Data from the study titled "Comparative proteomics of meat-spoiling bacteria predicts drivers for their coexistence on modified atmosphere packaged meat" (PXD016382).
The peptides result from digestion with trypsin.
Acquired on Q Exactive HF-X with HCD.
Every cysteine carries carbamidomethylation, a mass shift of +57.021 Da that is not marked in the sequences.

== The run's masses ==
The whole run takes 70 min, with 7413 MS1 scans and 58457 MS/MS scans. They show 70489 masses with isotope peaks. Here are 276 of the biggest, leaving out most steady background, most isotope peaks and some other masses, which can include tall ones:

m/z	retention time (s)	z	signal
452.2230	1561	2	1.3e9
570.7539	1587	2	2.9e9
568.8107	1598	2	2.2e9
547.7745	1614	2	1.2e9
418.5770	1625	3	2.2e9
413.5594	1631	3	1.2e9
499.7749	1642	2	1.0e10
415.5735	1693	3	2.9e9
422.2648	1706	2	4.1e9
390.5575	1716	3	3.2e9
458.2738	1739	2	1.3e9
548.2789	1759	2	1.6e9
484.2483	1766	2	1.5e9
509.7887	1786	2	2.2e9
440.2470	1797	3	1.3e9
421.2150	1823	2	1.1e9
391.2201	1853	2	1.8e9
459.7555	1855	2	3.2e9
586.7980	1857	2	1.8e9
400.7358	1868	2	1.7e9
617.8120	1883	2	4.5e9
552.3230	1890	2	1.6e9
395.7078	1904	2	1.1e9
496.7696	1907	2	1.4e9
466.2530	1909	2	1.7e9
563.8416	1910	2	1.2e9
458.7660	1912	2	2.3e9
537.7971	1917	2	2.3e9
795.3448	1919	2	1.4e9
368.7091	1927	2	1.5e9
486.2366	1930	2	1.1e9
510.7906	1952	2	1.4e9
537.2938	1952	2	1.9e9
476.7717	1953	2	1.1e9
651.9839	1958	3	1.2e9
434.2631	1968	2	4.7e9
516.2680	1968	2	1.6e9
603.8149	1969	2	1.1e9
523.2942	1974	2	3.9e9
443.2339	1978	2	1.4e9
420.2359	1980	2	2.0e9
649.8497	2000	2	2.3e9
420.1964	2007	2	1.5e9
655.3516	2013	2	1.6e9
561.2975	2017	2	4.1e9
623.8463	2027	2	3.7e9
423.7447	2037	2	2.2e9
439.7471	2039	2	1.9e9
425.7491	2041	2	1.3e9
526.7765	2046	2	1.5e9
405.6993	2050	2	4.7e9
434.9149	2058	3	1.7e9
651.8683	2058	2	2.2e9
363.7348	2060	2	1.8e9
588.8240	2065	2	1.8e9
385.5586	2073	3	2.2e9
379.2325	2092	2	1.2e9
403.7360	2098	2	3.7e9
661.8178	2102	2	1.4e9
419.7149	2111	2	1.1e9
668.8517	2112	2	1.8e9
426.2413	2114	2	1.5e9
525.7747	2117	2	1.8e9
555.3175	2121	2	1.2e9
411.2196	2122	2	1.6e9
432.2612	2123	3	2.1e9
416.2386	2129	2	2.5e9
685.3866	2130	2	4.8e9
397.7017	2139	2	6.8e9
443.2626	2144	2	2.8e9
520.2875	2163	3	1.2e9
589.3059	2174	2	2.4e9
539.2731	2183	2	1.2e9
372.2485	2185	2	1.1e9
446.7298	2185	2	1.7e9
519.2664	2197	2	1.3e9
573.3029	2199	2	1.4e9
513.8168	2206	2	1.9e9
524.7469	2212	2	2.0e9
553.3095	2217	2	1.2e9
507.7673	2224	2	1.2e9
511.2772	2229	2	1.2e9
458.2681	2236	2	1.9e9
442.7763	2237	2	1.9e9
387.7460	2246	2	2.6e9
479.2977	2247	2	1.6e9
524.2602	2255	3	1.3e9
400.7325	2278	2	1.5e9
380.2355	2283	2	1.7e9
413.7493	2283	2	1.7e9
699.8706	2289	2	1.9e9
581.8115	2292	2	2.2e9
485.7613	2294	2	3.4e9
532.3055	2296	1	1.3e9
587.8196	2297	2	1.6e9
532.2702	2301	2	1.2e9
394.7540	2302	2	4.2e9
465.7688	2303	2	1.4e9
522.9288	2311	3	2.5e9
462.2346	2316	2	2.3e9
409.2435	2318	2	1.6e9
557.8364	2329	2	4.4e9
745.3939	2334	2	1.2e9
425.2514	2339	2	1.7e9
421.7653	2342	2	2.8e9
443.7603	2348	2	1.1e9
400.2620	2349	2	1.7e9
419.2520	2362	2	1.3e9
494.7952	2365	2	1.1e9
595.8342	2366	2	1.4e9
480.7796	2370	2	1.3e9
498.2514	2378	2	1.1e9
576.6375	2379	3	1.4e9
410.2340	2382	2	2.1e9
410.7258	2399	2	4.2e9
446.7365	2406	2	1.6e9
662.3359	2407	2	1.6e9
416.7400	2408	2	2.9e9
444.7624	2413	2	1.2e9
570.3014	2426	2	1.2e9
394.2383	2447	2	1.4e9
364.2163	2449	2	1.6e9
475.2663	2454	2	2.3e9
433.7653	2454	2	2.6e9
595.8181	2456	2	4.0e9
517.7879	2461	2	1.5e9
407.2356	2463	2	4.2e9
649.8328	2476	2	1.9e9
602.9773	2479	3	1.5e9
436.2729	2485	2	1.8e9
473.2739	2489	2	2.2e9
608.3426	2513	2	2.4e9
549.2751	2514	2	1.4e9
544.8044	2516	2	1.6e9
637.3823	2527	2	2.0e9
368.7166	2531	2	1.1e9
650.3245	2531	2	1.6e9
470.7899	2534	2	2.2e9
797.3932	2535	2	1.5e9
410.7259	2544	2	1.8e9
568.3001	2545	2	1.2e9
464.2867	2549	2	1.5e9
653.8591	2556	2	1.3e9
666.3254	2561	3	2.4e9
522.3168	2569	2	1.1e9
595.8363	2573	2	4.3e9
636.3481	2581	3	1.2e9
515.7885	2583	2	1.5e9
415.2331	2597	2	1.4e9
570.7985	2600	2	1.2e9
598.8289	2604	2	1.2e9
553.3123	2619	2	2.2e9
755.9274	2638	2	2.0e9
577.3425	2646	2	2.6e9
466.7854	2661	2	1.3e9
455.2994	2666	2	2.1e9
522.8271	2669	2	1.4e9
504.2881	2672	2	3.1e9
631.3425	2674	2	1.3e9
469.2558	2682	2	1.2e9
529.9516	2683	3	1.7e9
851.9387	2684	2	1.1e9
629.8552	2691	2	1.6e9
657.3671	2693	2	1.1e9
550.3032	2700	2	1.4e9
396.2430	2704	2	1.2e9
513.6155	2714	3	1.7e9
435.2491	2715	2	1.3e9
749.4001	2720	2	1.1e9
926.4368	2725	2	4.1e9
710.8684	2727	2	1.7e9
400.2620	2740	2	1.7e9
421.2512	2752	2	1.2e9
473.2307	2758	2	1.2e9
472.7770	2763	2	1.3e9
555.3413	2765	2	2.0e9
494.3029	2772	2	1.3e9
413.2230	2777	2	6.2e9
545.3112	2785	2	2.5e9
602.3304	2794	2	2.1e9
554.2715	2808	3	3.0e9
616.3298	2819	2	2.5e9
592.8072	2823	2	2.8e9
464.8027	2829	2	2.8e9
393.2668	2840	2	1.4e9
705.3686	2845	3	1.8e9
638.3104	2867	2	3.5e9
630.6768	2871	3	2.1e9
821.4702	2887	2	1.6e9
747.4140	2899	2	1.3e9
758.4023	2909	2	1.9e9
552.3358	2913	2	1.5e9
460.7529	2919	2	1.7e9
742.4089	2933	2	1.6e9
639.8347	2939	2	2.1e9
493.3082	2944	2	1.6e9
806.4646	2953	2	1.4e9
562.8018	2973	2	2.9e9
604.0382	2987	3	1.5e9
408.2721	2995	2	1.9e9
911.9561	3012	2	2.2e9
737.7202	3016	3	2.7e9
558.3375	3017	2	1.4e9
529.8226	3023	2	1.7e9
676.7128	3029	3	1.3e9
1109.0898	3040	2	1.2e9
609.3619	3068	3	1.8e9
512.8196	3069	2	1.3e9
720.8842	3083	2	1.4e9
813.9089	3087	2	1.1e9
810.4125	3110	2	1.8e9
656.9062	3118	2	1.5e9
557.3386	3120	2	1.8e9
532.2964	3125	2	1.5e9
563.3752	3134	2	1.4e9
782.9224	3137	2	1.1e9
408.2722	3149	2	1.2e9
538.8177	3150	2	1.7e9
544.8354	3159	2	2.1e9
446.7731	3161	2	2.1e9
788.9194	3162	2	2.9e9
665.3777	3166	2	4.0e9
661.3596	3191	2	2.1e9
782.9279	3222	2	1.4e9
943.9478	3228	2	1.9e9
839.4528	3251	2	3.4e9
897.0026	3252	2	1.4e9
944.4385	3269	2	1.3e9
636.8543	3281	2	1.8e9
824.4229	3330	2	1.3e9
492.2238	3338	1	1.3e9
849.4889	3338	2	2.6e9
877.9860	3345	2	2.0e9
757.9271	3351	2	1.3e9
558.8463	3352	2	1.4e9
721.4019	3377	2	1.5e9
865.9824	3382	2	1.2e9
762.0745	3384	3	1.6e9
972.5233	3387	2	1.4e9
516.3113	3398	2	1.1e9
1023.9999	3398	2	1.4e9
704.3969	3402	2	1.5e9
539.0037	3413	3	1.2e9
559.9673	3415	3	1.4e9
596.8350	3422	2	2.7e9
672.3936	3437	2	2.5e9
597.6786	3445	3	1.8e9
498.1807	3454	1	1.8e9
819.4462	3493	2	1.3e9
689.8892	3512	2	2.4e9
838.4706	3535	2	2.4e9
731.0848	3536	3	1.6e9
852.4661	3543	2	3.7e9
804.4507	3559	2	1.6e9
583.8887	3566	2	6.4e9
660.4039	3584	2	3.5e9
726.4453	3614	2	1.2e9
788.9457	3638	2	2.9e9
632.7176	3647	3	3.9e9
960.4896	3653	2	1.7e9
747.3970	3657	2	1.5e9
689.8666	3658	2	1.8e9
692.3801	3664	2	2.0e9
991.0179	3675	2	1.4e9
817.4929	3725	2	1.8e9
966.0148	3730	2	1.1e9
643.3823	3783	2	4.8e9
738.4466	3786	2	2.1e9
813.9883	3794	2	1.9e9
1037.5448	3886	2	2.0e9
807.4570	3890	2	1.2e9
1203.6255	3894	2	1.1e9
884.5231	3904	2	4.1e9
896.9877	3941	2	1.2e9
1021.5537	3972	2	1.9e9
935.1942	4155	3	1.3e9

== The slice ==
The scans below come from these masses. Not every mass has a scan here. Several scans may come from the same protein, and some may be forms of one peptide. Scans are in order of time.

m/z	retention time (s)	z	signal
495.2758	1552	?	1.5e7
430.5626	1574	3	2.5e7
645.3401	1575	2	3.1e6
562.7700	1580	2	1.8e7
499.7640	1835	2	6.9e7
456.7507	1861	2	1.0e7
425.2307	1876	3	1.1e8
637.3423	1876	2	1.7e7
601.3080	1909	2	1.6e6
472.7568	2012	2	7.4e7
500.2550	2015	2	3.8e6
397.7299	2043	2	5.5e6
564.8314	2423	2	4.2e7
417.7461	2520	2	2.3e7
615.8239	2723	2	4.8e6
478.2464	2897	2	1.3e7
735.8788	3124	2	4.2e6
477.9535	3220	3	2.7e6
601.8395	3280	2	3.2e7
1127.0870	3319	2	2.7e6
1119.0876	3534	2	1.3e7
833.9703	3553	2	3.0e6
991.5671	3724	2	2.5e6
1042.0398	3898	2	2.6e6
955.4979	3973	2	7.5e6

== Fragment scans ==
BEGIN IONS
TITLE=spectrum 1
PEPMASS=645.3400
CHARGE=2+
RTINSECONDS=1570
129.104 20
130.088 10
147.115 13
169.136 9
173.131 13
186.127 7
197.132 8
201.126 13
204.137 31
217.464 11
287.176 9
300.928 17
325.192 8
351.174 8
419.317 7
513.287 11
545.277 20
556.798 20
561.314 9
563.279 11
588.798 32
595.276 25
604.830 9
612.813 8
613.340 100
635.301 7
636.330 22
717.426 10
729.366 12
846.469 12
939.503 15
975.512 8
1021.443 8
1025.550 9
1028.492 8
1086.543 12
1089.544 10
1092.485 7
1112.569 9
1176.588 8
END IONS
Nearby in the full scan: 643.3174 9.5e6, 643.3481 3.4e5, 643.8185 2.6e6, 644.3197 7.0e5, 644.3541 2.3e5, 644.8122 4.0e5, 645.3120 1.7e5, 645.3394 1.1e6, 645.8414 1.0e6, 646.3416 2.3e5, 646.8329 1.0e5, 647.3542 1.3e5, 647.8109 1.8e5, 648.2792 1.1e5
Top hit: LSNEERPLM[+15.9949]GK
Est. probability: 0.99
Also possible: none close
Protein: Phenylalanine--tRNA ligase alpha subunit (pheS, A0A1D2K9T7)
Identified fragments: {"p-CH4SO++": 613.340, "y10++": 588.798, "y2+": 204.137, "p-H2O++": 636.330, "y9++": 545.277, "y1-H2O+": 129.104, "y10-CH4SO++": 556.798, "b8+": 939.503, "b2+": 201.126, "y1+": 147.115, "a2+": 173.131, "b6+": 729.366, "y7+": 846.469, "b9+": 1086.543, "b10-H2O++": 563.279, "y9+": 1089.544, "y6+": 717.426, "y1-NH3+": 130.088, "y5+": 561.314, "a3+": 287.176, "y9-CH4SO+": 1025.550, "y8+": 975.512, "y3+": 351.174, "y10+": 1176.588, "y2-H2O+": 186.127}

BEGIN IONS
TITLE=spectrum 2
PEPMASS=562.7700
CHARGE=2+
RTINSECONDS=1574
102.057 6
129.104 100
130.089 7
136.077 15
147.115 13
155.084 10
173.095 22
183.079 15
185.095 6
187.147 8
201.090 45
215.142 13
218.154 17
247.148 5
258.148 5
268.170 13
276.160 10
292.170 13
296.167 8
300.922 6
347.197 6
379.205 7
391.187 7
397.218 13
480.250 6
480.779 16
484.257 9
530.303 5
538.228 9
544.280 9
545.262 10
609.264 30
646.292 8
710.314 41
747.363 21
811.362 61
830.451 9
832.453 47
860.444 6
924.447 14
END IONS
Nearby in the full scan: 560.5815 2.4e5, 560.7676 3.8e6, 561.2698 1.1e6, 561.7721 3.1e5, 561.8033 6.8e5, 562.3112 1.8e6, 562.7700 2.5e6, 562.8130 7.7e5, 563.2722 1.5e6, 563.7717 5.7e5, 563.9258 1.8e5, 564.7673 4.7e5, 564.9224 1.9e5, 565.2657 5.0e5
Top hit: EAITTAM[+15.9949]DEK
Est. probability: 0.99
Also possible: none close
Protein: Phenylalanine--tRNA ligase alpha subunit (pheS, A0A1D2K9T7)
Identified fragments: {"y1-H2O+": 129.104, "y7+": 811.362, "b2+": 201.090, "y6+": 710.314, "y5+": 609.264, "a2+": 173.095, "y7-CH4SO+": 747.363, "b2-H2O+": 183.079, "y8+": 924.447, "IT internal": 215.142, "b4-H2O+": 397.218, "y1+": 147.115, "y2+": 276.160, "y5-CH4SO+": 545.262, "y4+": 538.228, "IT-CO internal": 187.147, "b3-H2O+": 296.167, "y3+": 391.187, "y1-NH3+": 130.089, "y8-CH4SO+": 860.444, "a1+": 102.057, "y2-H2O+": 258.148}

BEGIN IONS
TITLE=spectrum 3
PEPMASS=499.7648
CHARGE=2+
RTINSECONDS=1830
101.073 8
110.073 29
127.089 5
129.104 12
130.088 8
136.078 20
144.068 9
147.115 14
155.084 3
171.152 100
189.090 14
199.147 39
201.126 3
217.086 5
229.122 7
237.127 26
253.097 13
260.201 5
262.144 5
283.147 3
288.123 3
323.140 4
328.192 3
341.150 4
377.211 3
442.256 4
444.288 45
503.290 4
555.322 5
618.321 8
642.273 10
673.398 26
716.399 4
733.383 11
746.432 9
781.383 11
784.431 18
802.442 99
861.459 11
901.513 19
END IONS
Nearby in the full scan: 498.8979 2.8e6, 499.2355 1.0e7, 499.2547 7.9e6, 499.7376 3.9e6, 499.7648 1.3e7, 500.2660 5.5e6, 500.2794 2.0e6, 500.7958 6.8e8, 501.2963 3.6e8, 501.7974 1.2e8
Top hit: HDFANGPIK
Est. probability: 0.99
Also possible: none close
Protein: Phenylalanine--tRNA ligase alpha subunit (pheS, A0A1D2K9T7)
Identified fragments: {"Imm-H": 110.073, "y1+": 147.115, "b2+": 253.097, "y1-H2O+": 129.104, "y8+": 861.459, "b6+": 642.273, "y7+": 746.432, "y1-NH3+": 130.088, "y2+": 260.201}

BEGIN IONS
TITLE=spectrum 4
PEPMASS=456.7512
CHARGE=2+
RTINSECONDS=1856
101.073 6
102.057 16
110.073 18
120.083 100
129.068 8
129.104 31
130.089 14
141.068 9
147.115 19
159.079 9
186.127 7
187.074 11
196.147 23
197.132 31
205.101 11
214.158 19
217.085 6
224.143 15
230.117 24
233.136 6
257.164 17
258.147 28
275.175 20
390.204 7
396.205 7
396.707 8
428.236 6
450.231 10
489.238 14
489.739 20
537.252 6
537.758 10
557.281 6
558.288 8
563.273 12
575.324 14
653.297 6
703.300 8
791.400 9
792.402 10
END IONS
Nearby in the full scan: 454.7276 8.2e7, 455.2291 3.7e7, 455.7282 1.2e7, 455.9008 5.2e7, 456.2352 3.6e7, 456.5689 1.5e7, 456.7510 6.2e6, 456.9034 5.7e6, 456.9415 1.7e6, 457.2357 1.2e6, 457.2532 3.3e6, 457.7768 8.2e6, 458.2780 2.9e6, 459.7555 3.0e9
Top hit: HSDLEALK
Est. probability: 0.90
Also possible: none close
Protein: Phenylalanine--tRNA ligase alpha subunit (pheS, A0A1D2K9T7)
Identified fragments: {"y1+": 147.115, "Imm-H": 110.073, "y1-NH3+": 130.089, "b6+": 653.297}

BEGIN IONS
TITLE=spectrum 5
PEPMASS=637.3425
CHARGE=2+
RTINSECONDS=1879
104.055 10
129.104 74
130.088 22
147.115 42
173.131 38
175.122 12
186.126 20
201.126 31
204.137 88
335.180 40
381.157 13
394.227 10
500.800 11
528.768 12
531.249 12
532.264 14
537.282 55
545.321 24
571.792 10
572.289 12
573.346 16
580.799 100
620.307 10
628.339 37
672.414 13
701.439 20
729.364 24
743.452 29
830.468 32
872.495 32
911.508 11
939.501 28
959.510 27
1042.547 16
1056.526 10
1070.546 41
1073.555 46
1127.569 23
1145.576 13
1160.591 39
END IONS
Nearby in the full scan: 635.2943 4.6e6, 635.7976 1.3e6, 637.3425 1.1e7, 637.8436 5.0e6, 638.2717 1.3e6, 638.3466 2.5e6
Relative to scan 1, this peptide measures about 16.00 Da lighter. The peaks in common include scan 1's b2+, b6+, b8+, y1+ and y2+. Moved by the same mass: that scan's b9+ to 1070.546, y3+ to 335.180, y5+ to 545.321, y7+ to 830.468, y8+ to 959.510.
Top hit: LSNEERPLMGK
Est. probability: 0.99
Also possible: none close
Protein: Phenylalanine--tRNA ligase alpha subunit (pheS, A0A1D2K9T7)
Identified fragments: {"y10++": 580.799, "y2+": 204.137, "y1-H2O+": 129.104, "y9++": 537.282, "y9+": 1073.555, "y1+": 147.115, "b9+": 1070.546, "y3+": 335.180, "y10+": 1160.591, "a2+": 173.131, "p-H2O++": 628.339, "y7+": 830.468, "b2+": 201.126, "b8+": 939.501, "y8+": 959.510, "b6+": 729.364, "y5+": 545.321, "b10+": 1127.569, "y1-NH3+": 130.088, "y2-H2O+": 186.126, "a9+": 1042.547, "y10-NH3++": 572.289, "y9-NH3++": 528.768, "a8+": 911.508, "y9-NH3+": 1056.526, "Imm-M": 104.055, "y10-H2O++": 571.792}

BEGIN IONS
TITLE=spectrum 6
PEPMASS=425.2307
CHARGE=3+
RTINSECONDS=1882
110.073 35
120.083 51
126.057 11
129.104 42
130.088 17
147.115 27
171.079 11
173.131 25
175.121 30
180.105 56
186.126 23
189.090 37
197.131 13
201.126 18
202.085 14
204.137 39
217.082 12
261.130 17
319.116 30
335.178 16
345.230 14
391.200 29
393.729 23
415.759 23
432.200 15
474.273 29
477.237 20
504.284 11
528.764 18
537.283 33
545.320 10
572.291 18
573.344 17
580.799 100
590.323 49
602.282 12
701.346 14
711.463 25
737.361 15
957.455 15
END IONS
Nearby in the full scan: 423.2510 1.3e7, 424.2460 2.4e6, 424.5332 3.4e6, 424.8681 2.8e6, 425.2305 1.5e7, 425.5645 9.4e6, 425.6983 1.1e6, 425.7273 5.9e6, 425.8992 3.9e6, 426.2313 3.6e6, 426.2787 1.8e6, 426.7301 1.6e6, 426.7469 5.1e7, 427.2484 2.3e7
Same neutral mass as scan 5, at another charge and at about the same time. The peaks in common include scan 5's b2+, y1+, y2+, y3+, y5+, y9++ and y10++.
Top hit: LSNEERPLMGK
Est. probability: 0.99
Also possible: none close
Protein: Phenylalanine--tRNA ligase alpha subunit (pheS, A0A1D2K9T7)
Identified fragments: {"y10++": 580.799, "y1-H2O+": 129.104, "y2+": 204.137, "y9++": 537.283, "y1+": 147.115, "a2+": 173.131, "y2-H2O+": 186.126, "b2+": 201.126, "y9-NH3++": 528.764, "y10-NH3++": 572.291, "y1-NH3+": 130.088, "y3+": 335.178, "y5+": 545.320}

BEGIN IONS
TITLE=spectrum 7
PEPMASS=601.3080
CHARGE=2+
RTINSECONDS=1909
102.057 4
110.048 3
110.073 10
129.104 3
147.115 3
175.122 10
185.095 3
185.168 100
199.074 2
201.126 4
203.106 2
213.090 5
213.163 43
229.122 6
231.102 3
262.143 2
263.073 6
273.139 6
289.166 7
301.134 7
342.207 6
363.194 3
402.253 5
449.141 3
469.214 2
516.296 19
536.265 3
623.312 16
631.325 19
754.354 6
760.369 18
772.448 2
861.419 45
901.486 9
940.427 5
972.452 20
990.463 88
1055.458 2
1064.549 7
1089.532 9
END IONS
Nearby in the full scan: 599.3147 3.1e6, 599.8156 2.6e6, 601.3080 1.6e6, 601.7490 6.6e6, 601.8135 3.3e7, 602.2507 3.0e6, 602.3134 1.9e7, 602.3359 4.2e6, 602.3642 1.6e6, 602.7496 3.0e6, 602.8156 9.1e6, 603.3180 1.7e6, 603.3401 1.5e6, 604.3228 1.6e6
Top hit: HYEAIQVGER
Est. probability: 0.90
Also possible: none close
Protein: Uncharacterized protein (CNY62_01320, A0A1D2LTS1)
Identified fragments: {"y1+": 175.122, "Imm-H": 110.073, "y8+": 901.486, "b2+": 301.134, "y9+": 1064.549, "a2+": 273.139}

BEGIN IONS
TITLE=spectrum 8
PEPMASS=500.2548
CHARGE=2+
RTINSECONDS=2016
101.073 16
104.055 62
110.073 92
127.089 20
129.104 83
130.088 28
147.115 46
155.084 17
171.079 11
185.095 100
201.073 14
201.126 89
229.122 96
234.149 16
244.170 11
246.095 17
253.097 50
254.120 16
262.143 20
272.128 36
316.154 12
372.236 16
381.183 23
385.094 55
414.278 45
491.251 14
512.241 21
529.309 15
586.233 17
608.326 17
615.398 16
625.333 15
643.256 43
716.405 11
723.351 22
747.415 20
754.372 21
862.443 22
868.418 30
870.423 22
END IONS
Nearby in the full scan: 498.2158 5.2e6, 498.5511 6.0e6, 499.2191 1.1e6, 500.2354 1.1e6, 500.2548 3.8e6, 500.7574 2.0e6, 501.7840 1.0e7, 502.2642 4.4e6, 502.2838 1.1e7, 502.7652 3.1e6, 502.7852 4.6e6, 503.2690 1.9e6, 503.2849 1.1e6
Relative to scan 3, this peptide measures about 0.98 Da heavier. The peaks in common include that scan's b2+ and y1+. Moved by the same mass: scan 3's b6+ to 643.256, y7+ to 747.415, y8+ to 862.443.
Top hit: HDFAN[+0.9840]GPIK
Est. probability: 0.99
Also possible: none close
Protein: Phenylalanine--tRNA ligase alpha subunit (pheS, A0A1D2K9T7)
Identified fragments: {"Imm-H": 110.073, "y1-H2O+": 129.104, "b2+": 253.097, "y1+": 147.115, "y4+": 414.278, "b6+": 643.256, "y1-NH3+": 130.088, "y8+": 862.443, "y7+": 747.415, "b5+": 586.233, "y5+": 529.309, "p-H2O++": 491.251}

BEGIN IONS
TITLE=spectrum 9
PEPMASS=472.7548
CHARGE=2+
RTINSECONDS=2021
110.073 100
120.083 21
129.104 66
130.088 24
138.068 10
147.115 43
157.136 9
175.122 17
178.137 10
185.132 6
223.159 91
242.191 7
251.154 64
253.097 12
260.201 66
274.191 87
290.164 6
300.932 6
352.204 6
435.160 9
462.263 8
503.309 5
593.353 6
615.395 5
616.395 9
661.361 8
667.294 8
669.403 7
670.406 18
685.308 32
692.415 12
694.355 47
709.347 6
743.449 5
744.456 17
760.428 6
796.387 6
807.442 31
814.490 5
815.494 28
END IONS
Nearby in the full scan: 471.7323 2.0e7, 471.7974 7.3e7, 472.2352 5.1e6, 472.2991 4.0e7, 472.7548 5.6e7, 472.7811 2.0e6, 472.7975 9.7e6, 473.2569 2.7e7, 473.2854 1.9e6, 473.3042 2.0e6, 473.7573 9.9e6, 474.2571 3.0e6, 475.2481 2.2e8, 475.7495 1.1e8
Top hit: HITMSDLK
Est. probability: 0.99
Also possible: none close
Protein: Phenylalanine--tRNA ligase alpha subunit (pheS, A0A1D2K9T7)
Identified fragments: {"Imm-H": 110.073, "a2+": 223.159, "y1-H2O+": 129.104, "y2+": 260.201, "b2+": 251.154, "y6+": 694.355, "y1+": 147.115, "b6+": 685.308, "y7+": 807.442, "y1-NH3+": 130.088, "TMSD internal": 435.160, "y4+": 462.263, "b6-H2O+": 667.294, "y2-H2O+": 242.191, "b3+": 352.204}
Further peaks fit a co-eluting peptide: KAQLIDVR, charge 2, m/z 471.80; its peaks: y1+ 175.122, y2+ 274.191, y5+ 615.395, b6+ 669.403, y6+ 743.449, y7+ 814.490

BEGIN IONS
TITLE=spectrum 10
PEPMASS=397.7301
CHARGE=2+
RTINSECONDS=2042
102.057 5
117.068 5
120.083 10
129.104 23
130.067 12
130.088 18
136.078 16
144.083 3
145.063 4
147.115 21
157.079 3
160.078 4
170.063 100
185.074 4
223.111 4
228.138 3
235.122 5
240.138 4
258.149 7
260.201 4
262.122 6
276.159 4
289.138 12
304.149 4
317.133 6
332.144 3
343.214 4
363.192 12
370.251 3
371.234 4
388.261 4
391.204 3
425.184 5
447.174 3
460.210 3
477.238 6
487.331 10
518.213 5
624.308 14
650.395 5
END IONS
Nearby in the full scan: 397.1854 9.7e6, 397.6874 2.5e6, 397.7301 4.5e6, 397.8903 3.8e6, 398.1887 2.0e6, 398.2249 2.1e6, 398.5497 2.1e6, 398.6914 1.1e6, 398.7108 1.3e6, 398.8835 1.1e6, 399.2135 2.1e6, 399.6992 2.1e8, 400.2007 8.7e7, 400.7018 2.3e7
Top hit: GSYVQLK
Est. probability: 0.99
Also possible: none close
Protein: Uncharacterized protein (CNY62_01320, A0A1D2LTS1)
Identified fragments: {"y1-H2O+": 129.104, "y1+": 147.115, "y1-NH3+": 130.088, "Imm-Y": 136.078, "y4+": 487.331, "y5+": 650.395, "a2+": 117.068, "b2+": 145.063, "y3+": 388.261, "y3-NH3+": 371.234, "y2+": 260.201, "YVQ internal": 391.204, "y3-H2O+": 370.251}

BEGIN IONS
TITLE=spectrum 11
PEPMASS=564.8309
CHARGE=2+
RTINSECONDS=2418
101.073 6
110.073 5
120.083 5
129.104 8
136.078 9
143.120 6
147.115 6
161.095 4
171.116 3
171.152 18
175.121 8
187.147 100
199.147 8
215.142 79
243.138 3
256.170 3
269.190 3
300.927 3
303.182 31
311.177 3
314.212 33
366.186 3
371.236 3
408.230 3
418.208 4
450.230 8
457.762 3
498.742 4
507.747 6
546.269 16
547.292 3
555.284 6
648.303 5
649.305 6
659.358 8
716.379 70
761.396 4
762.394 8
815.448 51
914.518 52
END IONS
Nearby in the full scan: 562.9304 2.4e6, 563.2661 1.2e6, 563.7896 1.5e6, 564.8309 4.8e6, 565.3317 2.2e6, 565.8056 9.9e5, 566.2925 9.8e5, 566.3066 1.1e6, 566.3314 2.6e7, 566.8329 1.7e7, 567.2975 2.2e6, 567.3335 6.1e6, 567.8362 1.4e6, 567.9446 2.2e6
Top hit: TIVVGIQDQR
Est. probability: 0.99
Also possible: none close
Protein: Octanoyl-[GcvH]:protein N-octanoyltransferase (lipL, A0A1D2LSS1)
Identified fragments: {"a2+": 187.147, "b2+": 215.142, "y6+": 716.379, "y8+": 914.518, "y7+": 815.448, "b3+": 314.212, "y2+": 303.182, "VV-CO internal": 171.152, "y4+": 546.269, "y1+": 175.121, "y5+": 659.358, "VV internal": 199.147, "GI-CO internal": 143.120, "Imm-Q": 101.073, "y3+": 418.208, "VVG internal": 256.170, "GI internal": 171.116, "y7++": 408.230, "y8++": 457.762}

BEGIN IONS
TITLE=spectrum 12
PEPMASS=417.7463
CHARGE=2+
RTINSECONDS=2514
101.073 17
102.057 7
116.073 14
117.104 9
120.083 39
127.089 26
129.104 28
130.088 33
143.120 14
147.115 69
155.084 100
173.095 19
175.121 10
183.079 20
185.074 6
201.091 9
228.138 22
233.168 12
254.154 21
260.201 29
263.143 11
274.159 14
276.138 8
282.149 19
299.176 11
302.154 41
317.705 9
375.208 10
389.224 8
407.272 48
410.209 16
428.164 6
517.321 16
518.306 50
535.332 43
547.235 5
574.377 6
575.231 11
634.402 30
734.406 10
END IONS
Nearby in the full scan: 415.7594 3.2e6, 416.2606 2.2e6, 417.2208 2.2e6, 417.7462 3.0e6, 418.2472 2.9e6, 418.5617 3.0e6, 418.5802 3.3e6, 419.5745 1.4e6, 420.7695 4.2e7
Top hit: EAVQFLK
Est. probability: 0.99
Also possible: none close
Protein: Octanoyl-[GcvH]:protein N-octanoyltransferase (lipL, A0A1D2LSS1)
Identified fragments: {"y1+": 147.115, "y4-NH3+": 518.306, "y3+": 407.272, "y4+": 535.332, "Imm-F": 120.083, "y1-NH3+": 130.088, "y5+": 634.402, "y2+": 260.201, "y1-H2O+": 129.104, "VQ internal": 228.138, "b2-H2O+": 183.079, "a2+": 173.095, "b3-H2O+": 282.149, "Imm-Q": 101.073, "y4-H2O+": 517.321, "b4-H2O+": 410.209, "AVQ internal": 299.176, "VQF internal": 375.208, "y5++": 317.705, "b2+": 201.091, "QF internal": 276.138, "QFL internal": 389.224, "a1+": 102.057}

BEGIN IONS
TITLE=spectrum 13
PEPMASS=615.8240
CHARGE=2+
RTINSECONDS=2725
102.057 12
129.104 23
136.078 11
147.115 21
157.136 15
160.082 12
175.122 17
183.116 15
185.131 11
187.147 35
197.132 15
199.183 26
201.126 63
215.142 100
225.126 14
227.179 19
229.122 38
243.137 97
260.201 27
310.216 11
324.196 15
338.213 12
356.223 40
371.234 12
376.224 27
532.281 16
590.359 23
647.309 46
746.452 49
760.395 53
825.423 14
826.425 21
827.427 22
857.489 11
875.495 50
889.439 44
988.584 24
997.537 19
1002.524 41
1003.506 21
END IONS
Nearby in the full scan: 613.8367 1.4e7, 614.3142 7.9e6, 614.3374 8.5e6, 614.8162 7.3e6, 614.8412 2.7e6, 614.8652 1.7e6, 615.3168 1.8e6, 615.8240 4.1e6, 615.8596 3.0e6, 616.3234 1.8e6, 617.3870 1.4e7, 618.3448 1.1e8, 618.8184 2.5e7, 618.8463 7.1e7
Top hit: EVLEIDEVER
Est. probability: 0.99
Also possible: none close
Protein: Uncharacterized protein (CNY62_01320, A0A1D2LTS1)
Identified fragments: {"a2+": 201.126, "y6+": 760.395, "y5+": 647.309, "y7+": 889.439, "y8+": 1002.524, "b2+": 229.122, "y1+": 175.122, "y4+": 532.281, "b3-H2O+": 324.196, "a1+": 102.057}
Further peaks fit a co-eluting peptide: ELIEGVTITQK, charge 2, m/z 615.86; its peaks: y1+ 147.115, b2+ 243.137, b3+ 356.223, y3+ 376.224, y5+ 590.359, y7+ 746.452, y8+ 875.495, y9+ 988.584

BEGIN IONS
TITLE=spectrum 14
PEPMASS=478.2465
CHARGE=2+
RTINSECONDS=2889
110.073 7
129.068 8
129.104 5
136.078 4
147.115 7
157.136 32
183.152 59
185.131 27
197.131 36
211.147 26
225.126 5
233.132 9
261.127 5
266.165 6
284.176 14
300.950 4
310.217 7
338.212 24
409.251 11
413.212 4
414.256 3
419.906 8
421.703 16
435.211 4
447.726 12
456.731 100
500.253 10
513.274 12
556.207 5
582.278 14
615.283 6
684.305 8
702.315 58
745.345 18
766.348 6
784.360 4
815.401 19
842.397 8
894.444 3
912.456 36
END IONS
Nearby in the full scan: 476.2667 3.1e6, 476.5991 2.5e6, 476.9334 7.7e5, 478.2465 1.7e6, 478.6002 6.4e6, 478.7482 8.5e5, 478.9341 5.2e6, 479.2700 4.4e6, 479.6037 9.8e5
Top hit: LPYFMER
Est. probability: 0.95
Also possible: none close
Protein: Octanoyl-[GcvH]:protein N-octanoyltransferase (lipL, A0A1D2LSS1)
Identified fragments: {"a2+": 183.152, "b2+": 211.147, "y5+": 745.345, "y6++": 421.703, "y4+": 582.278, "y6+": 842.397, "y3+": 435.211, "Imm-Y": 136.078}

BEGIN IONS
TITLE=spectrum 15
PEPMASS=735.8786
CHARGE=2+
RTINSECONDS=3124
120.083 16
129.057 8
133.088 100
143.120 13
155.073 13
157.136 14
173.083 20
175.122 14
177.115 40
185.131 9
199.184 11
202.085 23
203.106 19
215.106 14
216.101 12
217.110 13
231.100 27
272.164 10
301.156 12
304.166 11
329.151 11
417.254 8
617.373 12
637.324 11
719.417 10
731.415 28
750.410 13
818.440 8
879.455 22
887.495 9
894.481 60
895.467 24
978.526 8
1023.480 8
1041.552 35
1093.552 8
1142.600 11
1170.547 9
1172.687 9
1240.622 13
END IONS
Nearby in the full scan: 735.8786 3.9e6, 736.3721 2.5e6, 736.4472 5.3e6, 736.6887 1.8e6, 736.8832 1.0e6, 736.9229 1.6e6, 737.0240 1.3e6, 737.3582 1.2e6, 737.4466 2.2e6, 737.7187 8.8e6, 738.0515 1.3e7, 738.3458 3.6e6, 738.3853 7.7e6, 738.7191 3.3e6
Top hit: VDNTFYNSLIER
Est. probability: 0.99
Also possible: none close
Protein: Uncharacterized protein (CNY62_01320, A0A1D2LTS1)
Identified fragments: {"y7+": 894.481, "y8+": 1041.552, "y6+": 731.415, "Imm-F": 120.083, "y1+": 175.122, "b2+": 215.106, "a3+": 301.156, "y5+": 617.373, "y9+": 1142.600, "y2+": 304.166, "b3+": 329.151, "y3+": 417.254}

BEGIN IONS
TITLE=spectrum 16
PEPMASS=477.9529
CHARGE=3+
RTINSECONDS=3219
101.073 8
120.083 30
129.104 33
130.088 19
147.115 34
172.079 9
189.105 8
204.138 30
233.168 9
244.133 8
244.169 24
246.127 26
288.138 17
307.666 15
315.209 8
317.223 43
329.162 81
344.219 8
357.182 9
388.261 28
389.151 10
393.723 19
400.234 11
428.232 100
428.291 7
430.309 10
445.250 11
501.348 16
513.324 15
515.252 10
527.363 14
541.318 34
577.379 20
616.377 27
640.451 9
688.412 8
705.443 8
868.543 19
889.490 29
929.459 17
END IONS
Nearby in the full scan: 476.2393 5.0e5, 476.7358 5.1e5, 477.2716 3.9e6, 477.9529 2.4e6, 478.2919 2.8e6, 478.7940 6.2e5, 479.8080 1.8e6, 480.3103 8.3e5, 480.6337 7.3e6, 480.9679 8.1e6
Top hit: unassigned

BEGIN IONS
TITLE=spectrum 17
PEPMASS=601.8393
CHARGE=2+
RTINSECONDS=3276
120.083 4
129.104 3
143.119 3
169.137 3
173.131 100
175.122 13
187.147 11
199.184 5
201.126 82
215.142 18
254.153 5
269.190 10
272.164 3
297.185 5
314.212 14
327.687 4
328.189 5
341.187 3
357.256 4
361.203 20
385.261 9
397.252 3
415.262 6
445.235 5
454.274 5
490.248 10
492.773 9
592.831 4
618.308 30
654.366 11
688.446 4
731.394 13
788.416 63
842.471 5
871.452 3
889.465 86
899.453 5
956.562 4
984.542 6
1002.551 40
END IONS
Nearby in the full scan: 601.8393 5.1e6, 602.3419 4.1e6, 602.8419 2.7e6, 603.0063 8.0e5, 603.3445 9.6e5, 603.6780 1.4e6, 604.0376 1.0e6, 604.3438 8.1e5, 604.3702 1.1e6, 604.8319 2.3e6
Top hit: SLLTGIQEWR
Est. probability: 0.99
Also possible: none close
Protein: Octanoyl-[GcvH]:protein N-octanoyltransferase (lipL, A0A1D2LSS1)
Identified fragments: {"a2+": 173.131, "y7+": 889.465, "b2+": 201.126, "y6+": 788.416, "y8+": 1002.551, "y4+": 618.308, "y2+": 361.203, "LT internal": 215.142, "b3+": 314.212, "y5+": 731.394, "y1+": 175.122, "LT-CO internal": 187.147, "y3+": 490.248, "y8-H2O++": 492.773, "b4+": 415.262, "y8-H2O+": 984.542, "y7++": 445.235, "LTG-H2O internal": 254.153, "b8+": 842.471, "b5-H2O+": 454.274, "p-H2O++": 592.831, "LTG internal": 272.164, "y7-H2O+": 871.452, "b4-H2O+": 397.252}

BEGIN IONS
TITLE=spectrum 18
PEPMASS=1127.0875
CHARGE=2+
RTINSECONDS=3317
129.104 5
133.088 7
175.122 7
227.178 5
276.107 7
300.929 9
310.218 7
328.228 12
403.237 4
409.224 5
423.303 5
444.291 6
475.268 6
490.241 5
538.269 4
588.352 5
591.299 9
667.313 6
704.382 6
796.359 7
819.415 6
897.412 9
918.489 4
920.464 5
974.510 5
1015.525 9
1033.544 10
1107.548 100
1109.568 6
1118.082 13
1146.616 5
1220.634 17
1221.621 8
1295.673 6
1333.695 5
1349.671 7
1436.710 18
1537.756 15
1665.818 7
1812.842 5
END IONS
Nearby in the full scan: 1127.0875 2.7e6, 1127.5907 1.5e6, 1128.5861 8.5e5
Top hit: LLTLM[+15.9949]QTSEIPLTEEEYAR
Est. probability: 0.99
Also possible: none close
Protein: Octanoyl-[GcvH]:protein N-octanoyltransferase (lipL, A0A1D2LSS1)
Identified fragments: {"y9+": 1107.548, "y12+": 1436.710, "y10+": 1220.634, "y13+": 1537.756, "p-H2O++": 1118.082, "b3+": 328.228, "b9+": 1033.544, "b9-H2O+": 1015.525, "y7+": 897.412, "b3-H2O+": 310.218, "y14+": 1665.818, "y6+": 796.359, "y11+": 1349.671, "y1+": 175.122, "M[+15.9949]Q internal": 276.107, "y5+": 667.313, "LTLM[+15.9949] internal": 475.268, "b2+": 227.178, "b5+": 588.352, "b4-H2O+": 423.303, "TLM[+15.9949]Q internal": 490.241, "b10+": 1146.616, "y3+": 409.224, "y15+": 1812.842, "y4+": 538.269}

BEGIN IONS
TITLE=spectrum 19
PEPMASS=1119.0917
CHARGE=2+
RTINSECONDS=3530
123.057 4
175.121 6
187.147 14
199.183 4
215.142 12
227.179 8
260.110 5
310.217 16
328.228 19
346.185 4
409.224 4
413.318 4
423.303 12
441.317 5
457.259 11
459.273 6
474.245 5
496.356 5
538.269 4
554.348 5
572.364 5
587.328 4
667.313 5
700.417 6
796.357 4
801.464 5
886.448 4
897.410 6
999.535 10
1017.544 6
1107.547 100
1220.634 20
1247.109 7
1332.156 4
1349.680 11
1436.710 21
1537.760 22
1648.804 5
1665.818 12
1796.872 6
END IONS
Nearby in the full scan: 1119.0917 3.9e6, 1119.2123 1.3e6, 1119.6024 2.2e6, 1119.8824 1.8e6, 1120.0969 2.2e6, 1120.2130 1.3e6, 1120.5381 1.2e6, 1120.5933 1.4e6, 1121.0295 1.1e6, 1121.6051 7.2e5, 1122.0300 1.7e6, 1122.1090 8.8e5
Relative to scan 18, the neutral mass is about 15.99 Da lighter. Shared peaks include scan 18's y6+, y7+, y9+, y10+, y11+, y12+, y13+ and y14+. Shifted by that mass: scan 18's b9+ to 1017.544, y15+ to 1796.872.
Top hit: LLTLMQTSEIPLTEEEYAR
Est. probability: 0.99
Also possible: none close
Protein: Octanoyl-[GcvH]:protein N-octanoyltransferase (lipL, A0A1D2LSS1)
Identified fragments: {"y9+": 1107.547, "y13+": 1537.760, "y12+": 1436.710, "y10+": 1220.634, "b3+": 328.228, "b3-H2O+": 310.217, "LT-CO internal": 187.147, "LT internal": 215.142, "b4-H2O+": 423.303, "y14+": 1665.818, "y11+": 1349.680, "b9-H2O+": 999.535, "b2+": 227.179, "LTLM internal": 459.273, "b9+": 1017.544, "b6+": 700.417, "y15+": 1796.872, "y1+": 175.121, "y7+": 897.410, "b7+": 801.464, "b4+": 441.317, "y5+": 667.313, "y14-NH3+": 1648.804, "b5-H2O+": 554.348, "TLMQ internal": 474.245, "MQ internal": 260.110, "a4+": 413.318, "a2+": 199.183, "TLM internal": 346.185, "y4+": 538.269, "y6+": 796.357, "y3+": 409.224}

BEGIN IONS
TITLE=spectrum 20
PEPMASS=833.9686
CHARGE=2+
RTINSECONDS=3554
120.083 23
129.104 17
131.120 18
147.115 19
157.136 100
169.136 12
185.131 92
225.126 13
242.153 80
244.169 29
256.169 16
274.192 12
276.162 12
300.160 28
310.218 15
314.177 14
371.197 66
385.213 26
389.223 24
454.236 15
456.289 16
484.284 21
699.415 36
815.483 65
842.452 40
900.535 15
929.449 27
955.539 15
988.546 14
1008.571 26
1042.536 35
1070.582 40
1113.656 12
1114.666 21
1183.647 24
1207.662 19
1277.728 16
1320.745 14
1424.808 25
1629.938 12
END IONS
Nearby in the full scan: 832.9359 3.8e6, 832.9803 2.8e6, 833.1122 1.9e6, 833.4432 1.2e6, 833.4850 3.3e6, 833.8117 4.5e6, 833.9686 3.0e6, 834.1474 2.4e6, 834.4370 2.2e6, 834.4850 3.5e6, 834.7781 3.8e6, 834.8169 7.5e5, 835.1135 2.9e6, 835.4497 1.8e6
Top hit: AIEAVIDLPQLN[+0.9840]DVR
Est. probability: 0.90
Also possible: AIEAVIDLPQ[+0.9840]LNDVR (0.10)
Same sequence; the site is what is uncertain.
Protein: Phenylalanine--tRNA ligase alpha subunit (pheS, A0A1D2K9T7)
Identified fragments under the best match: {"a2+": 157.136, "b2+": 185.131, "y7+": 842.452, "EAV internal": 300.160, "b4+": 385.213, "y3+": 389.223, "y10+": 1183.647, "b5+": 484.284, "a5+": 456.289, "y8+": 955.539, "DLPQ internal": 454.236, "b3+": 314.177, "y2+": 274.192}

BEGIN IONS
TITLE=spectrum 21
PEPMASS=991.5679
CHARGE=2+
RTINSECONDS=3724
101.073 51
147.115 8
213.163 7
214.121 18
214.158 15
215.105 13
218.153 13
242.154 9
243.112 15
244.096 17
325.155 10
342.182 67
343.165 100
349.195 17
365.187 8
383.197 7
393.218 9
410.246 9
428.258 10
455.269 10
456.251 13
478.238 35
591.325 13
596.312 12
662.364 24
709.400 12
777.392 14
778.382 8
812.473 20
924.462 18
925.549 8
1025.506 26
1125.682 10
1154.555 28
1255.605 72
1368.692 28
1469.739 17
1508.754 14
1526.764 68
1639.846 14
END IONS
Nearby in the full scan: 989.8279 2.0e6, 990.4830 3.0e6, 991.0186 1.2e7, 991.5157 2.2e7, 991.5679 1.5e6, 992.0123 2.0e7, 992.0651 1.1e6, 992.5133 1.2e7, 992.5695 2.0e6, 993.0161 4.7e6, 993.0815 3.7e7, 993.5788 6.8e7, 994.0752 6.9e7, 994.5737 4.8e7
Top hit: LVVMGEEVTVIPAQIDLR
Est. probability: 0.60
Also possible: none close
Protein: Uncharacterized protein (CNY62_01320, A0A1D2LTS1), if the peptide is right
Identified fragments: {"y7+": 812.473, "y10+": 1125.682, "y8+": 925.549, "b2+": 213.163}

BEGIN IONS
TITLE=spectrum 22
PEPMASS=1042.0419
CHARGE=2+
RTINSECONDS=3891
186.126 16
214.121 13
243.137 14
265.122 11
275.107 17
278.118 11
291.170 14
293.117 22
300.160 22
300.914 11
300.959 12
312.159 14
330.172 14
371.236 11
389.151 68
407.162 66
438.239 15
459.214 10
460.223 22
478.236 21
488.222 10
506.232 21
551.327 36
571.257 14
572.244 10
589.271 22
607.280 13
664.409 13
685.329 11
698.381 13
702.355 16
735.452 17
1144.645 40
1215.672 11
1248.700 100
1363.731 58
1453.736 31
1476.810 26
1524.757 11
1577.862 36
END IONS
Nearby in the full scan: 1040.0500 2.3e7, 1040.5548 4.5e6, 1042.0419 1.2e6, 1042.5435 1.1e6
Top hit: EYNVTLDPTSEVAILFGSK
Est. probability: 0.90
Also possible: none close
Protein: Pyridoxal phosphate-dependent aminotransferase (CNY62_01705, A0A1D2LZ97)
Identified fragments: {"y12+": 1248.700, "b3-H2O+": 389.151, "b3+": 407.162, "y13+": 1363.731, "y15+": 1577.862, "y5+": 551.327, "y14+": 1476.810, "b2+": 293.117, "EVA internal": 300.160, "b5-H2O+": 589.271, "b4+": 506.232, "a4+": 478.236, "b2-H2O+": 275.107, "y7+": 735.452, "b6-H2O+": 702.355, "NV-CO internal": 186.126, "y4+": 438.239, "y3+": 291.170, "TLD internal": 330.172, "TLD-H2O internal": 312.159, "NV internal": 214.121, "y6+": 664.409, "b5+": 607.280, "YN internal": 278.118, "a2+": 265.122, "b4-H2O+": 488.222}

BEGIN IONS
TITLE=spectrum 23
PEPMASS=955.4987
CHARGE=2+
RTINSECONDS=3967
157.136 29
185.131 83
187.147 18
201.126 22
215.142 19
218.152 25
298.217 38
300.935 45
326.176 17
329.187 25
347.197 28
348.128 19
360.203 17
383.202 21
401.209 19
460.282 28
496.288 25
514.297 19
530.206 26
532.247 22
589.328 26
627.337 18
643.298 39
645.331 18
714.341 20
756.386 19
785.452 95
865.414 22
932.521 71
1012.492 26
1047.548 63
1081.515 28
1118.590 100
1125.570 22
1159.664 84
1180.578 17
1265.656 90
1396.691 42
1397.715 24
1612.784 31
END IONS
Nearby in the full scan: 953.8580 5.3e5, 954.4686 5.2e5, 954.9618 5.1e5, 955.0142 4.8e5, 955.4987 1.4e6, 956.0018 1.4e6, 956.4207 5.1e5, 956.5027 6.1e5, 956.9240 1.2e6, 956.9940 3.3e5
Top hit: ALISEMFADFPVEIEAK
Est. probability: 0.99
Also possible: none close
Protein: Octanoyl-[GcvH]:protein N-octanoyltransferase (lipL, A0A1D2LSS1)
Identified fragments: {"y10+": 1118.590, "y7+": 785.452, "y11+": 1265.656, "b2+": 185.131, "y8+": 932.521, "y9+": 1047.548, "y12+": 1396.691, "b3+": 298.217, "y14+": 1612.784, "a2+": 157.136, "y4+": 460.282, "y3+": 347.197, "y5+": 589.328, "b5-H2O+": 496.288, "y3-H2O+": 329.187, "y2+": 218.152, "y2-NH3+": 201.126, "b5+": 514.297, "SEM internal": 348.128, "b6+": 645.331, "PVE internal": 326.176}

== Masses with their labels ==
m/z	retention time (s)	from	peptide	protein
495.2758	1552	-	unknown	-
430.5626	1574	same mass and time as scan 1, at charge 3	LSNEERPLM[+15.9949]GK	pheS
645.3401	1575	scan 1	LSNEERPLM[+15.9949]GK	pheS
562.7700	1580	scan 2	EAITTAM[+15.9949]DEK	pheS
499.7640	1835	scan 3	HDFANGPIK	pheS
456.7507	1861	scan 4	HSDLEALK	pheS
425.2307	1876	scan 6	LSNEERPLMGK	pheS
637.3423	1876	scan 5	LSNEERPLMGK	pheS
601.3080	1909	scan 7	HYEAIQVGER	Uncharacterized protein (A0A1D2LTS1)
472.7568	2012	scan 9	HITMSDLK	pheS
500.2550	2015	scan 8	HDFAN[+0.9840]GPIK	pheS
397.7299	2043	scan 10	GSYVQLK	Uncharacterized protein (A0A1D2LTS1)
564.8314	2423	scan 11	TIVVGIQDQR	lipL
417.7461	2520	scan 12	EAVQFLK	lipL
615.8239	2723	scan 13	EVLEIDEVER	Uncharacterized protein (A0A1D2LTS1)
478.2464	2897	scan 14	LPYFMER	lipL
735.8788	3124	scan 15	VDNTFYNSLIER	Uncharacterized protein (A0A1D2LTS1)
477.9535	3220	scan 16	unknown	-
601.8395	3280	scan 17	SLLTGIQEWR	lipL
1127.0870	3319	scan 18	LLTLM[+15.9949]QTSEIPLTEEEYAR	lipL
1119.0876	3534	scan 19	LLTLMQTSEIPLTEEEYAR	lipL
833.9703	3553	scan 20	AIEAVIDLPQLN[+0.9840]DVR (site uncertain)	pheS
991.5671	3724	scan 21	LVVMGEEVTVIPAQIDLR (uncertain)	Uncharacterized protein (A0A1D2LTS1), if the peptide is right
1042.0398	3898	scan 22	EYNVTLDPTSEVAILFGSK	Pyridoxal phosphate-dependent aminotransferase (A0A1D2LZ97)
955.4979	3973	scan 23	ALISEMFADFPVEIEAK	lipL

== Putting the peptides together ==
- Scans 1, 2, 3, 4, 5, 6, 8, 9 and 20: 6 peptides of Phenylalanine--tRNA ligase alpha subunit (pheS, A0A1D2K9T7). These scans cover residues 16-30, 50-60, 67-84, 183-191 and 223-230 of its 347 residues.
- Scans 7, 10, 13 and 15: 4 peptides of Uncharacterized protein (CNY62_01320, A0A1D2LTS1). These scans cover residues 40-49, 132-138, 194-205 and 269-278 of its 286 residues. Scan 21 may belong here too.
- Scans 11, 12, 14, 17, 18, 19 and 23: 6 peptides of Octanoyl-[GcvH]:protein N-octanoyltransferase (lipL, A0A1D2LSS1). These scans cover residues 2-11, 56-65, 71-77, 124-140 and 236-261 of its 272 residues.